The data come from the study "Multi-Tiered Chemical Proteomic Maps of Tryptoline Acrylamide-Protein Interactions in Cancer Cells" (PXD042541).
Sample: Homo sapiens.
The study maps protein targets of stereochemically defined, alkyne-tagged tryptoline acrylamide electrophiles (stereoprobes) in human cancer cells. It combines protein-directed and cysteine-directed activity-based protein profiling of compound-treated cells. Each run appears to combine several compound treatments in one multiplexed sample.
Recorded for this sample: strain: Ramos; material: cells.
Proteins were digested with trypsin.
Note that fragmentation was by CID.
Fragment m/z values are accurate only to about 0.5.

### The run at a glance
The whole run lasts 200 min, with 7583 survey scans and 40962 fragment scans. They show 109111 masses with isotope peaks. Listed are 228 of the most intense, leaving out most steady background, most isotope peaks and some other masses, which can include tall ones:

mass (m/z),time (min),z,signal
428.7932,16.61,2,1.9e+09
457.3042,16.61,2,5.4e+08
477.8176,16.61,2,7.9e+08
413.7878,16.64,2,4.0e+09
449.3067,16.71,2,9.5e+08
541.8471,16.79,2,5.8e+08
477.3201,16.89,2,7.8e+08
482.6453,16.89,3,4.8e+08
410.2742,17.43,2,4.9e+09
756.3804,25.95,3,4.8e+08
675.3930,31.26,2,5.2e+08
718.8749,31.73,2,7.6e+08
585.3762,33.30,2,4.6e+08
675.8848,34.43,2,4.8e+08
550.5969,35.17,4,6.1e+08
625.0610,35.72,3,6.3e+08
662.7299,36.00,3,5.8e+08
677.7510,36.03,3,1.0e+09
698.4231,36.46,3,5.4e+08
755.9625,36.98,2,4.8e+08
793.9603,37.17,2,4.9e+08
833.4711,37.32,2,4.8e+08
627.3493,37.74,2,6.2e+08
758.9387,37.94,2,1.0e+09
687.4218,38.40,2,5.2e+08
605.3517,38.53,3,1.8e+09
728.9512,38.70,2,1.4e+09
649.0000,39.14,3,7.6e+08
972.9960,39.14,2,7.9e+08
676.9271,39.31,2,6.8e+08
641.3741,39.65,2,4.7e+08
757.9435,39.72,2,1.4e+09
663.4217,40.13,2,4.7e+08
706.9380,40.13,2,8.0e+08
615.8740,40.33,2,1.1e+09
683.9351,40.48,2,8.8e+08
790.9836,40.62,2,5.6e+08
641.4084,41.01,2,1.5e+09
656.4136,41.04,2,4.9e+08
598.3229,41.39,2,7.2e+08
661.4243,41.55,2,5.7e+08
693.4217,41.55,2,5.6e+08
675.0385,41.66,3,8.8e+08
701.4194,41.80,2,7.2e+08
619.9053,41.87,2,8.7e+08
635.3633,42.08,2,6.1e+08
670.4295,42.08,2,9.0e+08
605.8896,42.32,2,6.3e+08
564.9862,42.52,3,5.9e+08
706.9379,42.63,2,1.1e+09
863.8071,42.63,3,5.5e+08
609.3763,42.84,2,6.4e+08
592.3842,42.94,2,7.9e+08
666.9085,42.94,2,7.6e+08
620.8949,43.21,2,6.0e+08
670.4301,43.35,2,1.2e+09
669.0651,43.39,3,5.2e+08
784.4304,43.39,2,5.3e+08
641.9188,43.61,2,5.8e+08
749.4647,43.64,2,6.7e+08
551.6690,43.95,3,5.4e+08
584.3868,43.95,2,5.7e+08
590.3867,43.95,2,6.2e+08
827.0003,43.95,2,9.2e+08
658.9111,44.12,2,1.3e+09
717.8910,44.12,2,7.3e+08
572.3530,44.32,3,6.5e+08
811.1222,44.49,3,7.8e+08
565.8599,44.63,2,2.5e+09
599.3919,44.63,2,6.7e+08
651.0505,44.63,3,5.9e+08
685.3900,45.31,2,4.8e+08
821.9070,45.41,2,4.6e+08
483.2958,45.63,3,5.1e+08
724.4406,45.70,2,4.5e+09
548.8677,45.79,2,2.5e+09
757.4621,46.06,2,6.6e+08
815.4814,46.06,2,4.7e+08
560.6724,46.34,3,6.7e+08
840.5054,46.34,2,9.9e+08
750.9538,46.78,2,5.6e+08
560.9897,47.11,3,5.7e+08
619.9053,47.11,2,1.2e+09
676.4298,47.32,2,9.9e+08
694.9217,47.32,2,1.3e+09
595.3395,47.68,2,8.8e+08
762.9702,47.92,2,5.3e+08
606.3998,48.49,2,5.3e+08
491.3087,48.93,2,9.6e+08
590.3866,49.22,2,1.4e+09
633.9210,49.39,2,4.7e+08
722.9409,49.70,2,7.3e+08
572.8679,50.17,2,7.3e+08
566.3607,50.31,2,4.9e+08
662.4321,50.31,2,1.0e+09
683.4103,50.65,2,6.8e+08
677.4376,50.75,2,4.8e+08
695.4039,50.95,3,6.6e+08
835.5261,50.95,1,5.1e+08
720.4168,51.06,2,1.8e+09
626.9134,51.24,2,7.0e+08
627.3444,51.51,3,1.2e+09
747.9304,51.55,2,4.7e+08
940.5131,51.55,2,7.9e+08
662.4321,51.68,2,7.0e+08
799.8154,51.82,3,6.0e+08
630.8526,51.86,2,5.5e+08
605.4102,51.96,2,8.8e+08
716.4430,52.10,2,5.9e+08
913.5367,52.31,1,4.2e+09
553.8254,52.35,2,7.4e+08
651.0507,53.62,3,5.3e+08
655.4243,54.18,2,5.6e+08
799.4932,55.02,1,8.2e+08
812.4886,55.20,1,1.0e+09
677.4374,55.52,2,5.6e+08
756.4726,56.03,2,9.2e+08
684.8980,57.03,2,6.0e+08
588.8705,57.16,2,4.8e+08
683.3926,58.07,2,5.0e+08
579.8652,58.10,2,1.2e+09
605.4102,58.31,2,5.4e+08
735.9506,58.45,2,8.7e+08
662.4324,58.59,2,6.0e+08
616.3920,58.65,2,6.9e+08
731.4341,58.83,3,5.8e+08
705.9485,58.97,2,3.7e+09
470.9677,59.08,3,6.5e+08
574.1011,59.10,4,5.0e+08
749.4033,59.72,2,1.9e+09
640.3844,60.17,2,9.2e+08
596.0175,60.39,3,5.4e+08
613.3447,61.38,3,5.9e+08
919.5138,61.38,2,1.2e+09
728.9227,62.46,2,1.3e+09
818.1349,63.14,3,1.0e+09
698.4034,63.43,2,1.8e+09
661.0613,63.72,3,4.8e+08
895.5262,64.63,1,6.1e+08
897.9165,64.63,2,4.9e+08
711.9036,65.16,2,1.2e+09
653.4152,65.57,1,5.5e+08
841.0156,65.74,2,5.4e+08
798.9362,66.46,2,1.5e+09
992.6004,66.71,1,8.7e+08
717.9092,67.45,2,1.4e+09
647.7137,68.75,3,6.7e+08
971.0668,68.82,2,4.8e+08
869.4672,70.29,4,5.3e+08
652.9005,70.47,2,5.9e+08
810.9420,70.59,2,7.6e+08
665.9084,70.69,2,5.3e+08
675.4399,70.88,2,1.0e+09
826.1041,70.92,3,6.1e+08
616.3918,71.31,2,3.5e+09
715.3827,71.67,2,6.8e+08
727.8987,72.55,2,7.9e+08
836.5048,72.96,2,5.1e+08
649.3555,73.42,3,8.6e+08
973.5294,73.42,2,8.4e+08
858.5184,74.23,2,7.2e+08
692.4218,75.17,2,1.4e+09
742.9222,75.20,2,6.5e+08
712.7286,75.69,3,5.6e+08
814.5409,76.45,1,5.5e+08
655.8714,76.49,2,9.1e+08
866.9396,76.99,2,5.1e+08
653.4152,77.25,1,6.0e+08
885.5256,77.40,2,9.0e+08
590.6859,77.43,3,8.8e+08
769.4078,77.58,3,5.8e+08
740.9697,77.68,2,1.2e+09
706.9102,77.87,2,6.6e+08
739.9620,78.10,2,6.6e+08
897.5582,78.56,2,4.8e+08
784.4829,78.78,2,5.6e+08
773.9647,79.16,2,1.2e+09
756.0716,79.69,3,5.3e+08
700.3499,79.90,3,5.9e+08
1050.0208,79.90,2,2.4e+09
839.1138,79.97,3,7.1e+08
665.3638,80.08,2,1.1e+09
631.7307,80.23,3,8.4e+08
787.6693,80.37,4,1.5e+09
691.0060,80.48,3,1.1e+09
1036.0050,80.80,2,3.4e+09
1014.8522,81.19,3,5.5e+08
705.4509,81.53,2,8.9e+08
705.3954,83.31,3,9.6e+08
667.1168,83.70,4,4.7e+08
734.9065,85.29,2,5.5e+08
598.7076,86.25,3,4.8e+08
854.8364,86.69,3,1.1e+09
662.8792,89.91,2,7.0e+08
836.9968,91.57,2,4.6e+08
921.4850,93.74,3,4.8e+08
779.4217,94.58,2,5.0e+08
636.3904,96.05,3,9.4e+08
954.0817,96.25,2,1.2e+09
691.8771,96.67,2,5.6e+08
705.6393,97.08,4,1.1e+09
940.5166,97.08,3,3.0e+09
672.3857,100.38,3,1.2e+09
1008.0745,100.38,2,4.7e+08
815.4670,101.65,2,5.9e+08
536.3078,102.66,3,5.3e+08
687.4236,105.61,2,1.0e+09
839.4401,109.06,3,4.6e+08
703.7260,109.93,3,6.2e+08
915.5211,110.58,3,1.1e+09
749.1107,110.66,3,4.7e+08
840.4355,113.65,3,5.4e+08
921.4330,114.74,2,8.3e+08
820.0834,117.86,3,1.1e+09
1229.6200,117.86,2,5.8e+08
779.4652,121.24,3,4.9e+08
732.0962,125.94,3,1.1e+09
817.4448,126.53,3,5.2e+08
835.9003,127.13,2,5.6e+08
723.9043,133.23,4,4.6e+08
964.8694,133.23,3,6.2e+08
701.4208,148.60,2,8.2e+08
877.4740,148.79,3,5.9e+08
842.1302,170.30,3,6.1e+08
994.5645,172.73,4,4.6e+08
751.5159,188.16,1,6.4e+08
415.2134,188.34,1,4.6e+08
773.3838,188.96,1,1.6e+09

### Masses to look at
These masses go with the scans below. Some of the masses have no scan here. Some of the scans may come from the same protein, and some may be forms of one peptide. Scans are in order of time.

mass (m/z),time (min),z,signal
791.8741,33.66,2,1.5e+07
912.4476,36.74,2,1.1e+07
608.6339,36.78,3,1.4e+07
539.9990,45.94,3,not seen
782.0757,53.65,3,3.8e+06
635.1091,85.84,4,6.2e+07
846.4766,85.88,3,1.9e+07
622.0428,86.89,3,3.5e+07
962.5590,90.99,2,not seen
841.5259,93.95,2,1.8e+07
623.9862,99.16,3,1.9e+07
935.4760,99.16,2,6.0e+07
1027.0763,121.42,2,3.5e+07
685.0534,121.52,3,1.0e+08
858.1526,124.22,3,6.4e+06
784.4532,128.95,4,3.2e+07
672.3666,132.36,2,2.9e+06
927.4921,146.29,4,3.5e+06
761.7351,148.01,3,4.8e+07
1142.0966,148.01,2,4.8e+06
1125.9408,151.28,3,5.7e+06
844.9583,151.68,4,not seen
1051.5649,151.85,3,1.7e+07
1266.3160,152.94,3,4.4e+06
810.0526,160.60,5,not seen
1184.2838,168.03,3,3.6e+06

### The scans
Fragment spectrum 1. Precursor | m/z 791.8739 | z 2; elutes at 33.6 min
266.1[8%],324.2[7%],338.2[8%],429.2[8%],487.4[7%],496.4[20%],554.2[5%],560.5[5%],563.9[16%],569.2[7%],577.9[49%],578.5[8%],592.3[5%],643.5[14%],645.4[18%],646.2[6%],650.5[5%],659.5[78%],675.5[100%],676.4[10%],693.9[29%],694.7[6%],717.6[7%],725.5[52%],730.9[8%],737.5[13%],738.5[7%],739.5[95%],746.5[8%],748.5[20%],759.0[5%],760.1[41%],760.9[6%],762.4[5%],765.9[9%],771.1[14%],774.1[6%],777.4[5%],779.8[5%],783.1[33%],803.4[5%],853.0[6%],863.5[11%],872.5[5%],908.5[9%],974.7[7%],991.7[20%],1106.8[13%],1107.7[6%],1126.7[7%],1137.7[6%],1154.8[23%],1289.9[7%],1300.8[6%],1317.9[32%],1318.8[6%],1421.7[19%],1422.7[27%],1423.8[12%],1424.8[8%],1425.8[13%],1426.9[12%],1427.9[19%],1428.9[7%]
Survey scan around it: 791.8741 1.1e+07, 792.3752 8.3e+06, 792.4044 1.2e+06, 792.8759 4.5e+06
Assignment: (tmtpro)-RVDGMQYYC(cam)S, very high
Identified fragments:
y2 266.1
y3 429.2
b6 2+ 496.4
b2 560.5
b7 2+ 577.9
y4 592.3
b8 2+ 659.5
b3 675.5
b3 M+1 676.4
b9 2+ 739.5
parent-H2O 2+ 783.1
b5 863.5
y7 908.5
b6-NH3 974.7
b6 991.7
a7 1126.7
b7-NH3 1137.7
b7 1154.8
a8 1289.9
b8-NH3 1300.8
b8 1317.9
b8 M+1 1318.8

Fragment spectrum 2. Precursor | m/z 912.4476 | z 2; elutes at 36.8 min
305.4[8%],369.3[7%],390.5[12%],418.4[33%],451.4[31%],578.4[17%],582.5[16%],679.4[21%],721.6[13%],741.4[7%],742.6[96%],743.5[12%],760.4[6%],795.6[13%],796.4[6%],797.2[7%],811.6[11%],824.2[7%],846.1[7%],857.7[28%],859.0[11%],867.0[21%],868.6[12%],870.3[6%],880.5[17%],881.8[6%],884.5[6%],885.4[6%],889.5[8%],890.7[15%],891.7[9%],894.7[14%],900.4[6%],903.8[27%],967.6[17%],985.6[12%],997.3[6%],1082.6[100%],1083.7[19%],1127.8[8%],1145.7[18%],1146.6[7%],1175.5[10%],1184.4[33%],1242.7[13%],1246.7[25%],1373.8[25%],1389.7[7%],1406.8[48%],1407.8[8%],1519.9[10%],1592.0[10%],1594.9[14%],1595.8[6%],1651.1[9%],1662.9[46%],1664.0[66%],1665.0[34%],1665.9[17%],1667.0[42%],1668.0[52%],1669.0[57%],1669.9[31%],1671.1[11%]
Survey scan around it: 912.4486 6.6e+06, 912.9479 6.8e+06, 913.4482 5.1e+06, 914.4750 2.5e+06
Assignment: (tmtpro)-LC(cam)TC(cam)QDC(cam)MK(tmtpro), very high
Identified fragments:
a1 390.5
b1 418.4
y1 451.4
b2 578.4
y2 582.5
b3 679.4
y3 742.6
y3 M+1 743.5
a4 811.6
y4 857.7
parent-H2O 2+ 903.8
b5 967.6
y5 985.6
b6 1082.6
b6 M+1 1083.7
y6 1145.7
y6 M+1 1146.6
b7 1242.7
y7 1246.7
b8 1373.8
y8-NH3 1389.7
y8 1406.8
y8 M+1 1407.8

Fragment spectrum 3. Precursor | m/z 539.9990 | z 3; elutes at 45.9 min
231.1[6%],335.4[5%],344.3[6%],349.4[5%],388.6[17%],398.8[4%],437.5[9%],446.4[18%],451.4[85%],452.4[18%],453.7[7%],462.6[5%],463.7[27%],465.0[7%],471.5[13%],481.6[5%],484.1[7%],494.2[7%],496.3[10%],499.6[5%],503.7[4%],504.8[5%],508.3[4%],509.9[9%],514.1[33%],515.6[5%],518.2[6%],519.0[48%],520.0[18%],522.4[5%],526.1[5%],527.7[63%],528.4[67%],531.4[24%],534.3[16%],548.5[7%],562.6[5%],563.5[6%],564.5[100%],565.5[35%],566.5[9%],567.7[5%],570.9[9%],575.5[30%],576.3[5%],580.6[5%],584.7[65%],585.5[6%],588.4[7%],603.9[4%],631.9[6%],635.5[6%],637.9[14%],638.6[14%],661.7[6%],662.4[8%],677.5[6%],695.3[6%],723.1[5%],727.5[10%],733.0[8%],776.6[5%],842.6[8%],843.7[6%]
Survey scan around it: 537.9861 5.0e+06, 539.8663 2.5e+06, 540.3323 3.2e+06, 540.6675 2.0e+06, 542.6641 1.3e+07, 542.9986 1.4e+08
Assignment: TELK(tmtpro)DYLK(tmtpro), very high
Identified fragments:
b2 231.1
b3 344.3
b4 2+ 388.6
b5-H2O 2+ 437.5
b5 2+ 446.4
y1 451.4
y1 M+1 452.4
y6 3+ 463.7
b6-H2O 2+ 519.0
b6 2+ 527.7
parent-H2O 3+ 534.3
y2 564.5
y2 M+1 565.5
b7-H2O 2+ 575.5
b7 2+ 584.7
y5 2+ 637.9
y3 727.5
b4 776.6
y4 842.6
y4 M+1 843.7

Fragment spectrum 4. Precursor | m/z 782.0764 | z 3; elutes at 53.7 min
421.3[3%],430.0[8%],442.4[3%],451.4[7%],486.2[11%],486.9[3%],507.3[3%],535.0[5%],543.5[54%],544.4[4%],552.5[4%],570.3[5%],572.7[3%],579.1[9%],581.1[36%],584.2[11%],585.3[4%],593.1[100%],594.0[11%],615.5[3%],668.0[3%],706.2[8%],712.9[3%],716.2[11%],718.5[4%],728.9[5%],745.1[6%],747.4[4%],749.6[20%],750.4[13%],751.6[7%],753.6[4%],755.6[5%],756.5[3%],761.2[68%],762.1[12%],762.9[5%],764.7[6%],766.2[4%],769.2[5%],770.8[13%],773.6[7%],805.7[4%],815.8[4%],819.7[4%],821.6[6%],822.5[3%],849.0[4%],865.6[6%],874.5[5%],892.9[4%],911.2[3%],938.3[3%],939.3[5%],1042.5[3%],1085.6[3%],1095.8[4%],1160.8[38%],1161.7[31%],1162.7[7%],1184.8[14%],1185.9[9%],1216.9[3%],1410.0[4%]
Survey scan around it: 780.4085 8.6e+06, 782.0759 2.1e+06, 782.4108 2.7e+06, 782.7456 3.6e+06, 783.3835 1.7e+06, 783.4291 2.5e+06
Assignment: (tmtpro)-HQSSNLNVPELNSINMSR, very high
Identified fragments:
b5 2+ 430.0
b1 442.4
b6 2+ 486.2
y4 507.3
b7 2+ 543.5
b2-H2O 552.5
b2 570.3
y10 2+ 581.1
b8-H2O 2+ 584.2
b8 2+ 593.1
b10 2+ 706.2
b12 2+ 819.7
y7 821.6
y7 M+1 822.5
y10 1160.8
y10 M+1 1161.7
b8 1184.8
b8 M+1 1185.9

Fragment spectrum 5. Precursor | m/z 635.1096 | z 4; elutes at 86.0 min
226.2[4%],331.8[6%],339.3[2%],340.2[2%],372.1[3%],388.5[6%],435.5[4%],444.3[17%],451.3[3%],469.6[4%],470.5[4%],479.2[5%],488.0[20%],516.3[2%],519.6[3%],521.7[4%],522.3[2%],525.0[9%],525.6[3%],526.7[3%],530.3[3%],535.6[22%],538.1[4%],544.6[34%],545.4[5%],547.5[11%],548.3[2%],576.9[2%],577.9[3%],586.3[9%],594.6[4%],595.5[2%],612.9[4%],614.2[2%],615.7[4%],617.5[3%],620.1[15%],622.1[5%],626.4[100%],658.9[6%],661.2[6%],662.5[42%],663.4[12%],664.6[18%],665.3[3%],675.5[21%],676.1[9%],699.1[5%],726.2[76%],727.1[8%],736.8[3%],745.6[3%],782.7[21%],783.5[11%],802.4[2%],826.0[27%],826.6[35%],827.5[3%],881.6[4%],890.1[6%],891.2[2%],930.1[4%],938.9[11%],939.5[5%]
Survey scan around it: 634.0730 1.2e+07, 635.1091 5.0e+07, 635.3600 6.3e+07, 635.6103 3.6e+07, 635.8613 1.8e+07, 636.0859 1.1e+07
Assignment: K(tmtpro)NDPQSITADDLHQLLVVAR, high
Identified fragments:
y4 444.3
b6 2+ 488.0
y9 2+ 525.0
b7 2+ 544.6
b2 547.5
y17 3+ 626.4
b3 662.5
b3 M+1 663.4
y18 3+ 664.6
y12 2+ 675.5
y13 2+ 726.2
b11 2+ 745.6
y14 2+ 782.7
y15 2+ 826.0
y16 2+ 890.1
y17 2+ 938.9

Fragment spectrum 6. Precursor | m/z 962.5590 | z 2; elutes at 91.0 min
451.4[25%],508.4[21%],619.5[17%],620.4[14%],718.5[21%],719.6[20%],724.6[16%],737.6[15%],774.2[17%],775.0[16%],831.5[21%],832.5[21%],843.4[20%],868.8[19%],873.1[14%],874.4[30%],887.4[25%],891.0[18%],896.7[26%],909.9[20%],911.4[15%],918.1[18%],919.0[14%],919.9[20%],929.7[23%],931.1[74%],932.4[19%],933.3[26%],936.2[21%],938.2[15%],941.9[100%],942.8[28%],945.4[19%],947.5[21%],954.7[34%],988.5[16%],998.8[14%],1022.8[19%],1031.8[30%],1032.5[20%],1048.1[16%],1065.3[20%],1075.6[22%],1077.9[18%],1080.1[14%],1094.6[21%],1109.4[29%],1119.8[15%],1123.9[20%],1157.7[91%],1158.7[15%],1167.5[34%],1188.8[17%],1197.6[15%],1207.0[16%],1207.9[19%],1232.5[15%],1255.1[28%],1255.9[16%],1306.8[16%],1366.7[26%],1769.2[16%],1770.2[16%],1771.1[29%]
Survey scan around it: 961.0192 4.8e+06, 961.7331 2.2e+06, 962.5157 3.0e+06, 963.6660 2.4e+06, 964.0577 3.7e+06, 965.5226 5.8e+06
Assignment: (tmtpro)-ANEVLENLTQGK(tmtpro), high
Identified fragments:
y1 451.4
y2 508.4
b3 or y3-NH3 619.5
b4 718.5
y4 737.6
b5 831.5
y8-H2O 1188.8
y8 1207.0

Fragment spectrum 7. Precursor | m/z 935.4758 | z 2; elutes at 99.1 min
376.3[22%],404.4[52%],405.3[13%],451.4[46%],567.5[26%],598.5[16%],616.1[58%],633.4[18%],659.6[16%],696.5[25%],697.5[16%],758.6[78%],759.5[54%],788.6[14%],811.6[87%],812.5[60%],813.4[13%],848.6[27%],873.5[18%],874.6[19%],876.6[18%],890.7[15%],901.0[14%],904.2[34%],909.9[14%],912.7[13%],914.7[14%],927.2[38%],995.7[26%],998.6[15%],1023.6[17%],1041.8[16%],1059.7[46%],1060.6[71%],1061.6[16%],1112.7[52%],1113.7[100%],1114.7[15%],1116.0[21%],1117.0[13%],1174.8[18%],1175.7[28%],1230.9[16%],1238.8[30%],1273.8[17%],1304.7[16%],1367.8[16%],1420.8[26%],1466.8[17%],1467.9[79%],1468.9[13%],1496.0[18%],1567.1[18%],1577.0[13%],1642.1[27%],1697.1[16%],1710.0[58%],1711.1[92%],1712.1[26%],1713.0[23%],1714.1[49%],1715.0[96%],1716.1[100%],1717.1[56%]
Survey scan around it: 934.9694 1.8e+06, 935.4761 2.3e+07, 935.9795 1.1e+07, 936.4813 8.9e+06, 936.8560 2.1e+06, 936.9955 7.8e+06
Assignment: (tmtpro)-VYEDWDC(cam)FK(tmtpro), very high
Identified fragments:
a1 376.3
b1 404.4
b1 M+1 405.3
y1 451.4
b2 567.5
y2 598.5
b3 696.5
y3 758.6
b4 811.6
y4 873.5
y5 1059.7
b6 1112.7
y6 1174.8
y8 1466.8

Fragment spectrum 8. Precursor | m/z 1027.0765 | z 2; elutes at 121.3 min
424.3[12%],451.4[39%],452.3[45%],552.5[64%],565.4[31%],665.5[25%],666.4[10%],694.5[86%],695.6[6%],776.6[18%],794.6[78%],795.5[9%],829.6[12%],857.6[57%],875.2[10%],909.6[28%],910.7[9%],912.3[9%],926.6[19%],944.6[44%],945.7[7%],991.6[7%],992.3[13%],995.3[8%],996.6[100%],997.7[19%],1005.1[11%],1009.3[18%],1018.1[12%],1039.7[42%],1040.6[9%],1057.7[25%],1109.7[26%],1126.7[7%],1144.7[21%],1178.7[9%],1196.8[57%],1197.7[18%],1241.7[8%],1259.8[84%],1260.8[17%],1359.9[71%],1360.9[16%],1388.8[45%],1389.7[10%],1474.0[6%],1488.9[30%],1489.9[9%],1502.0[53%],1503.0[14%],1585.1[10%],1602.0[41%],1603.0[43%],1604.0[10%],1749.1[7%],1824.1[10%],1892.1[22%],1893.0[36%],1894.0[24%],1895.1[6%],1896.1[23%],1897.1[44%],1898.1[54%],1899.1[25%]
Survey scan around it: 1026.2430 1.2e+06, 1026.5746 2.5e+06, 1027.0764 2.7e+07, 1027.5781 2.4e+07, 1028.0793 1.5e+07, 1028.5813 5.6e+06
Assignment: (tmtpro)-FLEYSISDEITK(tmtpro), very high
Identified fragments:
a1 424.3
y1 451.4
b1 452.3
y2 552.5
b2 565.4
y3 665.5
b3 694.5
b3 M+1 695.6
y4-H2O 776.6
y4 794.6
y4 M+1 795.5
a4 829.6
b4 857.6
y5 909.6
y5 M+1 910.7
b5-H2O 926.6
b5 944.6
b5 M+1 945.7
y6 996.6
y6 M+1 997.7
parent-H2O 2+ 1018.1
b6-H2O 1039.7
b6-H2O M+1 1040.6
b6 1057.7
y7 1109.7
b7-H2O 1126.7
b7 1144.7
y8-H2O 1178.7
y8 1196.8
y8 M+1 1197.7
b8-H2O 1241.7
b8 1259.8
b8 M+1 1260.8
y9 1359.9
y9 M+1 1360.9
b9 1388.8
b9 M+1 1389.7
a10 1474.0
y10 1488.9
y10 M+1 1489.9
b10 1502.0
b10 M+1 1503.0
y11 1602.0

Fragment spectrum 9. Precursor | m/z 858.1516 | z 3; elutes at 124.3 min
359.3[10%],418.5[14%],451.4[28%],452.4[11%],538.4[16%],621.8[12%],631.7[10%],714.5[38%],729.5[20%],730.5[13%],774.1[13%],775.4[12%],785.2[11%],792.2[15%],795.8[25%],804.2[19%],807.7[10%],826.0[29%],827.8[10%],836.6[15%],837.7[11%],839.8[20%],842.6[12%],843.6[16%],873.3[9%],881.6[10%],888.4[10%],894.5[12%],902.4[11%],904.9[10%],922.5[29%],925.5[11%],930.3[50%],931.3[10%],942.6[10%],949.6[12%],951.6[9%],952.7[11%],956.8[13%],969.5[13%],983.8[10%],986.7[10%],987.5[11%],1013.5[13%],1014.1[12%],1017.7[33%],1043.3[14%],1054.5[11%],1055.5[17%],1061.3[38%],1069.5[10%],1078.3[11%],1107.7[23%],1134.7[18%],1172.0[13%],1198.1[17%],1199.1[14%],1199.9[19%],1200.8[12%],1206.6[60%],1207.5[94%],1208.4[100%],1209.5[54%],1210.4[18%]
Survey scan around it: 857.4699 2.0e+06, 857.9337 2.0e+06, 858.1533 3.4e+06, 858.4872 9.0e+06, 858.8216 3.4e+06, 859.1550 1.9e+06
Assignment: (tmtpro)-LENGGFPYEK(tmtpro)DLIEAIR, very high
Identified fragments:
y3 359.3
y8 2+ 631.7
y6 714.5
b5 775.4
y11 2+ 826.0
b6 922.5
b11 2+ 930.3
y14 2+ 956.8
b12 2+ 986.7
y15 2+ 1013.5
b13 2+ 1043.3
y16 2+ 1078.3
b14 2+ 1107.7
b16 2+ 1199.9

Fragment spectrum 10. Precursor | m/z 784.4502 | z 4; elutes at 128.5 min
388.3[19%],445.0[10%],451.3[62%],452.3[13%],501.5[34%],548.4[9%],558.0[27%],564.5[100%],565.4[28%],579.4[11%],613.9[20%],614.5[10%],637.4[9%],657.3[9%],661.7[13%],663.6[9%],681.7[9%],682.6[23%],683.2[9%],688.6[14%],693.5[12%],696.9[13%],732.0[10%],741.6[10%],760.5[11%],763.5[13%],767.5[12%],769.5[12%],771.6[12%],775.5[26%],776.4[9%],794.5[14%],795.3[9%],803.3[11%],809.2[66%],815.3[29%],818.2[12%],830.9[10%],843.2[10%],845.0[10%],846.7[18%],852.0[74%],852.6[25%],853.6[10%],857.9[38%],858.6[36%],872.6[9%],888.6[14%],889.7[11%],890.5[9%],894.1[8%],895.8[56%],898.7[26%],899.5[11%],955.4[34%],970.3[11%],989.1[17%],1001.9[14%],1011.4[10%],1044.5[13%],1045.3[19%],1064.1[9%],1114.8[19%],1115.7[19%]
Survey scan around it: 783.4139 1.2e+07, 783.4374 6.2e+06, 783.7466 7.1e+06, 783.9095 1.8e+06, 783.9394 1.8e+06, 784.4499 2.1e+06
Assignment: (tmtpro)-VQQVELIC(cam)EYNDLK(tmtpro)TELK(tmtpro), high
Identified fragments:
y1 451.3
y1 M+1 452.3
b6 2+ 501.5
y2 564.5
y2 M+1 565.4
y3 693.5
y4 794.5
b5 888.6
b12 2+ 898.7
b13 2+ 955.4
y11 2+ 1011.4
b7 1114.8

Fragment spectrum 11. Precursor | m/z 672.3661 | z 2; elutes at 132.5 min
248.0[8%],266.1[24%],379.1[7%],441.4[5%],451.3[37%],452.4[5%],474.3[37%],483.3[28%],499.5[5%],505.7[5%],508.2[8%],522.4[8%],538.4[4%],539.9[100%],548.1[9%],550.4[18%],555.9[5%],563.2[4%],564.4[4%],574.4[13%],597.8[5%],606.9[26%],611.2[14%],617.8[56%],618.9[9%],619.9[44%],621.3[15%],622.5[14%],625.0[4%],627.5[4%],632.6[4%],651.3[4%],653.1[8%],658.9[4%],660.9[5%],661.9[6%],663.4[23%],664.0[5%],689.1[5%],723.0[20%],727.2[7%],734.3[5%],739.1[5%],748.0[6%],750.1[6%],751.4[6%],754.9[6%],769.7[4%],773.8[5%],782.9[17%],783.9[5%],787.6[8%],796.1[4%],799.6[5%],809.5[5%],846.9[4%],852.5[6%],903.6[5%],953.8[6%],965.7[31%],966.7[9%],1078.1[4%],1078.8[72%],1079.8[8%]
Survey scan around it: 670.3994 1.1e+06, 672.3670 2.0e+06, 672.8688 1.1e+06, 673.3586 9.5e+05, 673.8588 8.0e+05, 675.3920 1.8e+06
Assignment: (tmtpro)-FAVETLIC(cam)S, very high
Identified fragments:
y2 266.1
y3 379.1
parent-H2O 2+ 663.4
b4 751.4
b5 852.5
b6 965.7
b6 M+1 966.7
b7 1078.8
b7 M+1 1079.8

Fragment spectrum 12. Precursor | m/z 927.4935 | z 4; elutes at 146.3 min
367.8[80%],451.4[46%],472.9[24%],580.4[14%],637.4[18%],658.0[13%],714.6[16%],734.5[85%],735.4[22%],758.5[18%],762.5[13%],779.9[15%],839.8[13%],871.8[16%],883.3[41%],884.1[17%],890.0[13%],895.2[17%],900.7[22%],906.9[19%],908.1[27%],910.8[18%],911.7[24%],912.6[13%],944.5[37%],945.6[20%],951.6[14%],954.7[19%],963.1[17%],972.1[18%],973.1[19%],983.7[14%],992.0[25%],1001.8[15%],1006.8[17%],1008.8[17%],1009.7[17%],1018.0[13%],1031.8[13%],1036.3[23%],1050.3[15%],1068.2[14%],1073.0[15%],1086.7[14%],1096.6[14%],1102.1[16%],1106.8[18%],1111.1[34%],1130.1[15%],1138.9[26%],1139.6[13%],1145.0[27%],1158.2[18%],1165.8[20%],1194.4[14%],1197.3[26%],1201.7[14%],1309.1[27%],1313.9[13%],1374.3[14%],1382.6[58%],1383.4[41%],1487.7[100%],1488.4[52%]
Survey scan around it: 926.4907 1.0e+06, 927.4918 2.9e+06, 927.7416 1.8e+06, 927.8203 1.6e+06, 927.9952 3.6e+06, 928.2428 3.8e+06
Assignment: RLETEASTGQQLNSLNLSSPFDLNFPLPGEK(tmtpro), high
Identified fragments:
y4 2+ 367.8
y1 451.4
y2 580.4
y3 637.4
b12 2+ 658.0
y4 734.5
y4 M+1 735.4
b14 2+ 758.5
y13 2+ 883.3
y6 944.5
b18-H2O 2+ 963.1
b18 2+ 972.1
b19-H2O 2+ 1006.8
y17 2+ 1096.6
y19 2+ 1197.3
b11 1201.7
b25 2+ 1382.6
b27 2+ 1487.7

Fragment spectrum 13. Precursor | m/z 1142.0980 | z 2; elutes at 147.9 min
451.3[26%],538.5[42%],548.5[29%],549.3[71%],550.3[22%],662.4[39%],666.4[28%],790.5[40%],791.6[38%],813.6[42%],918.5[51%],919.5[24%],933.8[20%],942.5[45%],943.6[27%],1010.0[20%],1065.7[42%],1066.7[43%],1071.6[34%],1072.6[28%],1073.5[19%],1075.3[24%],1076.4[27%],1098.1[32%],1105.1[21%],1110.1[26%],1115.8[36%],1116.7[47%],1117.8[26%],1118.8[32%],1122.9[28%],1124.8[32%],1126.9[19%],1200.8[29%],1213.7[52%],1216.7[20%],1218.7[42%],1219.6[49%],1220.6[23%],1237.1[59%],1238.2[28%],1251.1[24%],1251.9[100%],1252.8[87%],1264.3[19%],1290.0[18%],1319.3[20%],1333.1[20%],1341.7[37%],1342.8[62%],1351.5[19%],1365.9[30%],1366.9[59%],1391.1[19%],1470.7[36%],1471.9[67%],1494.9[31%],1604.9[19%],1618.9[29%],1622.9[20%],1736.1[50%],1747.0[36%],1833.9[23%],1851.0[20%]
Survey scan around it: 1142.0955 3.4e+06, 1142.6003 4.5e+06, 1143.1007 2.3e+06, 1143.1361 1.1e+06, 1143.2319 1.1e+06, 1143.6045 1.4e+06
Assignment: (tmtpro)-EDIQQFFEEFQSK(tmtpro), very high
Identified fragments:
y1 451.3
y2 538.5
b2 549.3
b2 M+1 550.3
b3 662.4
y3 666.4
b4 790.5
y4 813.6
b5 918.5
b5 M+1 919.5
y5 942.5
y5 M+1 943.6
b6 1065.7
y6 1071.6
y6 M+1 1072.6
y7 1218.7
b8 1341.7
y8 1365.9
b9 1470.7
y10-NH3 1604.9

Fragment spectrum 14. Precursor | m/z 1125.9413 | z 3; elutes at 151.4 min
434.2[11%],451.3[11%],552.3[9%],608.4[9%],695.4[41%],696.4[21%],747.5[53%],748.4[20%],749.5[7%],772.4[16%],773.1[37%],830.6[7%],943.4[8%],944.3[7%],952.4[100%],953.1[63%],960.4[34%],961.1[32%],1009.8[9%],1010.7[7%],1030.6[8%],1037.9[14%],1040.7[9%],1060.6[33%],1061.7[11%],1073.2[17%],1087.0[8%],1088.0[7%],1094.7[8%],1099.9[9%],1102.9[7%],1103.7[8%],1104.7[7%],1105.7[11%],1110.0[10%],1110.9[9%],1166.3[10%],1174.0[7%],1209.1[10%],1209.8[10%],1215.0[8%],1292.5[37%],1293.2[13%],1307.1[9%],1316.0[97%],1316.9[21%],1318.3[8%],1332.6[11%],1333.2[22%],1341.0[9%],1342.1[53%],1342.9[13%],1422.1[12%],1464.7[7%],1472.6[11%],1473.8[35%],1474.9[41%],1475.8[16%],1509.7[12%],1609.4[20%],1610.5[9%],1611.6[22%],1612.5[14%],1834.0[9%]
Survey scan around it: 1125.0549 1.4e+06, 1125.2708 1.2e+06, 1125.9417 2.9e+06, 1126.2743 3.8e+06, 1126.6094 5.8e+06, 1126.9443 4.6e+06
Assignment: (tmtpro)-ETPDPWQSLDPFDSLESK(tmtpro)PFK(tmtpro), very high
Identified fragments:
b1 434.2
y1 451.3
y3 695.4
y3 M+1 696.4
b4 747.5
b4 M+1 748.4
y11-H2O 2+ 943.4
y11 2+ 952.4
b14 2+ 960.4
y12 2+ 1009.8
b6 1030.6
y14 2+ 1110.0
y15 2+ 1174.0
y5 1215.0
b10 1473.8
b10 M+1 1474.9

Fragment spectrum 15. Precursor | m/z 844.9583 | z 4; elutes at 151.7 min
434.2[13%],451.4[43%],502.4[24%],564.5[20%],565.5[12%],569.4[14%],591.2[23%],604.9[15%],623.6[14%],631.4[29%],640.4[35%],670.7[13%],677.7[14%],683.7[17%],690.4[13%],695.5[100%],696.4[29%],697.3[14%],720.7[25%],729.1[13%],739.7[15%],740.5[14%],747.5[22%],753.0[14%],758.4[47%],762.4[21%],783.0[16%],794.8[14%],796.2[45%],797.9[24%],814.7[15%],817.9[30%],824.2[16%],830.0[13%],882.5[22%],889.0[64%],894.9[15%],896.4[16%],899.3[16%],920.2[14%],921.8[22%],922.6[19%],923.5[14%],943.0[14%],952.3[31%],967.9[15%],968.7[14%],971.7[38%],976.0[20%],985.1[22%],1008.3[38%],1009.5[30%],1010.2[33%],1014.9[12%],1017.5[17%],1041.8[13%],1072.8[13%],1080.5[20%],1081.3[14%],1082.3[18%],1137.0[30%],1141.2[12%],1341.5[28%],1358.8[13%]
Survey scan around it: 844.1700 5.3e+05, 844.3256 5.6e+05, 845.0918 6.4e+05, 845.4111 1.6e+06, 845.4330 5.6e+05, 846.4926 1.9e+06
Assignment: (tmtpro)-ETPDPWQSLDPFDSLESK(tmtpro)PFK(tmtpro) isolated at M+1, very high
Identified fragments:
b1 434.2
y1 451.4
y4 2+ 564.5
y3 695.5
y3 M+1 696.4
b4 747.5
y15 3+ 783.0
y11 2+ 952.3
b15-H2O 2+ 1008.3
b9 1358.8

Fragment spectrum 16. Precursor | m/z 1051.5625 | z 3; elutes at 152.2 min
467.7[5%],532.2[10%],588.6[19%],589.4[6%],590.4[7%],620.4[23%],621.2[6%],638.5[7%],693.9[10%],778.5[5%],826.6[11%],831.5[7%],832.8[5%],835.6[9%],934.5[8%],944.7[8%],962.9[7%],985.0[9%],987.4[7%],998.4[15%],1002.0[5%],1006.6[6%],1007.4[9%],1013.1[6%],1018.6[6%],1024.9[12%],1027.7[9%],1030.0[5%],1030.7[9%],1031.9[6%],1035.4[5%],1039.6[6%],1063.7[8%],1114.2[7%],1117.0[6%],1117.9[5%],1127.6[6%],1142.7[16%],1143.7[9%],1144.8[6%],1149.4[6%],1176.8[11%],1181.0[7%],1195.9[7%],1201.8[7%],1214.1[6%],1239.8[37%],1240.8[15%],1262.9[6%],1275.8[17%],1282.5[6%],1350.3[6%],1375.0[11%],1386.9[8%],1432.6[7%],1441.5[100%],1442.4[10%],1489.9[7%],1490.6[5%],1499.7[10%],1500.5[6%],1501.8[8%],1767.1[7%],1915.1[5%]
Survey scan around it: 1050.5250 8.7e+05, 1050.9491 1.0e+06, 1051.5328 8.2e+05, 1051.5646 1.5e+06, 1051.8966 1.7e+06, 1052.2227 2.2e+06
Assignment: no reliable match

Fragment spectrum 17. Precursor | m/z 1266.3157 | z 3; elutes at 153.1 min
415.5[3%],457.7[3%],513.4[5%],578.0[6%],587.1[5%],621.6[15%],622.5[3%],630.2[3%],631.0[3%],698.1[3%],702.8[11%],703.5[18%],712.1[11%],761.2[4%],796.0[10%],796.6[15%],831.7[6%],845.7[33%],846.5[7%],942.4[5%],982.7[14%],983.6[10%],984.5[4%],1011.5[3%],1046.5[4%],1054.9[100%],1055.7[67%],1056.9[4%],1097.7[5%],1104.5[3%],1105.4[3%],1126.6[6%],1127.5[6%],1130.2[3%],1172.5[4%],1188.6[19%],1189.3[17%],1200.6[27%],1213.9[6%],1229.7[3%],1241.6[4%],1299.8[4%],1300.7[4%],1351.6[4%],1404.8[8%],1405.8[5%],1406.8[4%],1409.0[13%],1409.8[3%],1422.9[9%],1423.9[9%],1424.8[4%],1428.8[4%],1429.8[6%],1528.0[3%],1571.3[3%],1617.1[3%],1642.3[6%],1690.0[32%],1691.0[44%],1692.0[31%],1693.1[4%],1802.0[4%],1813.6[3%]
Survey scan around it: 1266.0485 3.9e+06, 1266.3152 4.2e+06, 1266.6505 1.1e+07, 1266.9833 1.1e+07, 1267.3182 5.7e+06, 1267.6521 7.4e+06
Assignment: (tmtpro)-IHC(cam)NITESYPAVPPIWSVESDDPNLAAVLER, high
Identified fragments:
b4 2+ 415.5
b7 2+ 587.1
b8-H2O 2+ 621.6
b9 2+ 712.1
b11 2+ 796.0
b12 2+ 845.7
y9 982.7
y9 M+1 983.6
y19 2+ 1054.9
y10 1097.7
y20 2+ 1104.5
b7 1172.5
y22 2+ 1188.6
y12 1299.8
b9-H2O 1404.8
b9 1422.9
b9 M+1 1423.9
y13 1428.8
y14 1528.0
b12 1690.0

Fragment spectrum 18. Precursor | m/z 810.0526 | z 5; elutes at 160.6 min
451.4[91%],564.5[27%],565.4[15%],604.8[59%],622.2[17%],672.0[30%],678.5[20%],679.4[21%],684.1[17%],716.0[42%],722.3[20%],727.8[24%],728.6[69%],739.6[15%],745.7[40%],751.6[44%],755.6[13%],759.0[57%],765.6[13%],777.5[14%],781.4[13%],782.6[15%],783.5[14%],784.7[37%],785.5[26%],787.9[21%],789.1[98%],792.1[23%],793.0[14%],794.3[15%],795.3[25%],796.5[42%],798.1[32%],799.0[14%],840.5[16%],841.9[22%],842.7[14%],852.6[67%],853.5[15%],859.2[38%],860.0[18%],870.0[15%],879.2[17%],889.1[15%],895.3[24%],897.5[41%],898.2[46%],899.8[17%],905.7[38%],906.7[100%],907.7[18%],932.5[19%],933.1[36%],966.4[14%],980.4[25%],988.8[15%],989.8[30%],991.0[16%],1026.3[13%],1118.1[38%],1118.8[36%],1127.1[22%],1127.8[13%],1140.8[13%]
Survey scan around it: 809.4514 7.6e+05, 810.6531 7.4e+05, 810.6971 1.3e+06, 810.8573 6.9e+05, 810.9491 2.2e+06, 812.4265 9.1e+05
Assignment: (tmtpro)-YIK(tmtpro)DDVILNEPSADAPAALYQTIEENIK(tmtpro), very high
Identified fragments:
y1 451.4
y2 564.5
b6 2+ 672.0
y3 678.5
b7 2+ 728.6
b10 2+ 906.7
y14 2+ 933.1
y16 2+ 1026.3
y18 2+ 1118.1
b15 2+ 1127.1

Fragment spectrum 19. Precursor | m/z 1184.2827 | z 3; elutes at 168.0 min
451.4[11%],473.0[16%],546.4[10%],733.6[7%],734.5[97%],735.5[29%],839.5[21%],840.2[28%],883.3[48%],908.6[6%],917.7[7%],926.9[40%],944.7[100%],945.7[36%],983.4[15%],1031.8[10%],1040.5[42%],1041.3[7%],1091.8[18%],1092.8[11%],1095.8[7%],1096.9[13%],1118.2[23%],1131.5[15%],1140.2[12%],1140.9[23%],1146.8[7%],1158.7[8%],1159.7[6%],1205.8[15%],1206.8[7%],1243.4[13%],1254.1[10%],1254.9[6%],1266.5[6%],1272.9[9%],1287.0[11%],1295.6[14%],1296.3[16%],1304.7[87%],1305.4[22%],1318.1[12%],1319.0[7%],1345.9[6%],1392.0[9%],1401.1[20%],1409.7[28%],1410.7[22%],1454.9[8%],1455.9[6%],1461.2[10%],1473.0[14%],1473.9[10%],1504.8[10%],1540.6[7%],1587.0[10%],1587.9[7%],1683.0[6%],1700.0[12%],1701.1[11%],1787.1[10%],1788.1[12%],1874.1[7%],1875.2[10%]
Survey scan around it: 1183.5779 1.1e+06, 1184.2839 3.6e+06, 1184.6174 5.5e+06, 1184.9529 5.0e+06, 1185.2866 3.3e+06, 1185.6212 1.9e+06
Against scan 12, the neutral mass is about 156.12 Da lighter. Shared peaks include scan 12's y1, y4, y6, y13 2+ and y17 2+. Moved by the same mass, divided by the ion's charge: scan 12's b27 2+ to 1409.7 (b26 2+ here).
Assignment: LETEASTGQQLNSLNLSSPFDLNFPLPGEK(tmtpro), very high
Identified fragments:
y1 451.4
y7 2+ 546.4
y4 734.5
y4 M+1 735.5
y12 2+ 839.5
y13 2+ 883.3
b9 917.7
y14 2+ 926.9
y6 944.7
y6 M+1 945.7
y15 2+ 983.4
y16 2+ 1040.5
y7 1091.8
y7 M+1 1092.8
y17 2+ 1096.9
y18 2+ 1140.2
b11 1158.7
b11 M+1 1159.7
y8 1205.8
y8 M+1 1206.8
y20 2+ 1254.1
b12-H2O 1254.9
b12 1272.9
y21 2+ 1318.1
b26 2+ 1409.7
b14-H2O 1454.9
b14-H2O M+1 1455.9
y24 2+ 1461.2
b14 1473.0
b14 M+1 1473.9
b15 1587.0
b15 M+1 1587.9
b16-NH3 1683.0
b16 1700.0
b16 M+1 1701.1
b17 1787.1
b17 M+1 1788.1
b18 1874.1
b18 M+1 1875.2

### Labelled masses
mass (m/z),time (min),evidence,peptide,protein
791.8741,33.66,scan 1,(tmtpro)-RVDGMQYYC(cam)S,UBR7
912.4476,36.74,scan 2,(tmtpro)-LC(cam)TC(cam)QDC(cam)MK(tmtpro),UBR7
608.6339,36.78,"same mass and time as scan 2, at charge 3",(tmtpro)-LC(cam)TC(cam)QDC(cam)MK(tmtpro),UBR7
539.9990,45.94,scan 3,TELK(tmtpro)DYLK(tmtpro),UBR7
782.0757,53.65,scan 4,(tmtpro)-HQSSNLNVPELNSINMSR,RANBP9
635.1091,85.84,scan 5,K(tmtpro)NDPQSITADDLHQLLVVAR,MCMBP
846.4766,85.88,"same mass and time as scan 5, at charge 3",K(tmtpro)NDPQSITADDLHQLLVVAR,MCMBP
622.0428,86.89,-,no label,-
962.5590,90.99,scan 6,(tmtpro)-ANEVLENLTQGK(tmtpro),TRAPPC11
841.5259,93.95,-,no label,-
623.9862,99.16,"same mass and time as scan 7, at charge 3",(tmtpro)-VYEDWDC(cam)FK(tmtpro),MCMBP
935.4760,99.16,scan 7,(tmtpro)-VYEDWDC(cam)FK(tmtpro),MCMBP
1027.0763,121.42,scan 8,(tmtpro)-FLEYSISDEITK(tmtpro),MCMBP
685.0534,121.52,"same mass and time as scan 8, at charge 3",(tmtpro)-FLEYSISDEITK(tmtpro),MCMBP
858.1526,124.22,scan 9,(tmtpro)-LENGGFPYEK(tmtpro)DLIEAIR,MIEN1
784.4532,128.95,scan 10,(tmtpro)-VQQVELIC(cam)EYNDLK(tmtpro)TELK(tmtpro),UBR7
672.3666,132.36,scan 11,(tmtpro)-FAVETLIC(cam)S,ITM2B
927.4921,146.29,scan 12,RLETEASTGQQLNSLNLSSPFDLNFPLPGEK(tmtpro),MCMBP
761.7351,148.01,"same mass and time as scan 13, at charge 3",(tmtpro)-EDIQQFFEEFQSK(tmtpro),UBR7
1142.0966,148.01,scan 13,(tmtpro)-EDIQQFFEEFQSK(tmtpro),UBR7
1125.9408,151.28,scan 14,(tmtpro)-ETPDPWQSLDPFDSLESK(tmtpro)PFK(tmtpro),NCAPH2
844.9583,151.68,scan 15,(tmtpro)-ETPDPWQSLDPFDSLESK(tmtpro)PFK(tmtpro) isolated at M+1,NCAPH2
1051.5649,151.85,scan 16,no label,-
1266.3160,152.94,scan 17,(tmtpro)-IHC(cam)NITESYPAVPPIWSVESDDPNLAAVLER,UBE2Q1
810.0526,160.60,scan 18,(tmtpro)-YIK(tmtpro)DDVILNEPSADAPAALYQTIEENIK(tmtpro),ITM2B
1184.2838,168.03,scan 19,LETEASTGQQLNSLNLSSPFDLNFPLPGEK(tmtpro),MCMBP

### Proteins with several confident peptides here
- Scans 1, 2, 3, 10 and 13: 5 peptides of Putative E3 ubiquitin-protein ligase UBR7 (UBR7, Q8N806). These scans cover residues 313-321, 367-388, 400-412 and 416-425 of its 425 residues.
- Scans 5, 7, 8, 12 and 19: 5 peptides of Mini-chromosome maintenance complex-binding protein (MCMBP, Q9BTE3). These scans cover residues 205-235, 243-251, 560-571 and 582-601 of its 642 residues.
- Scans 11 and 18: 2 peptides of Integral membrane protein 2B (ITM2B, Q9Y287). These scans cover residues 93-120 and 258-266 of its 266 residues.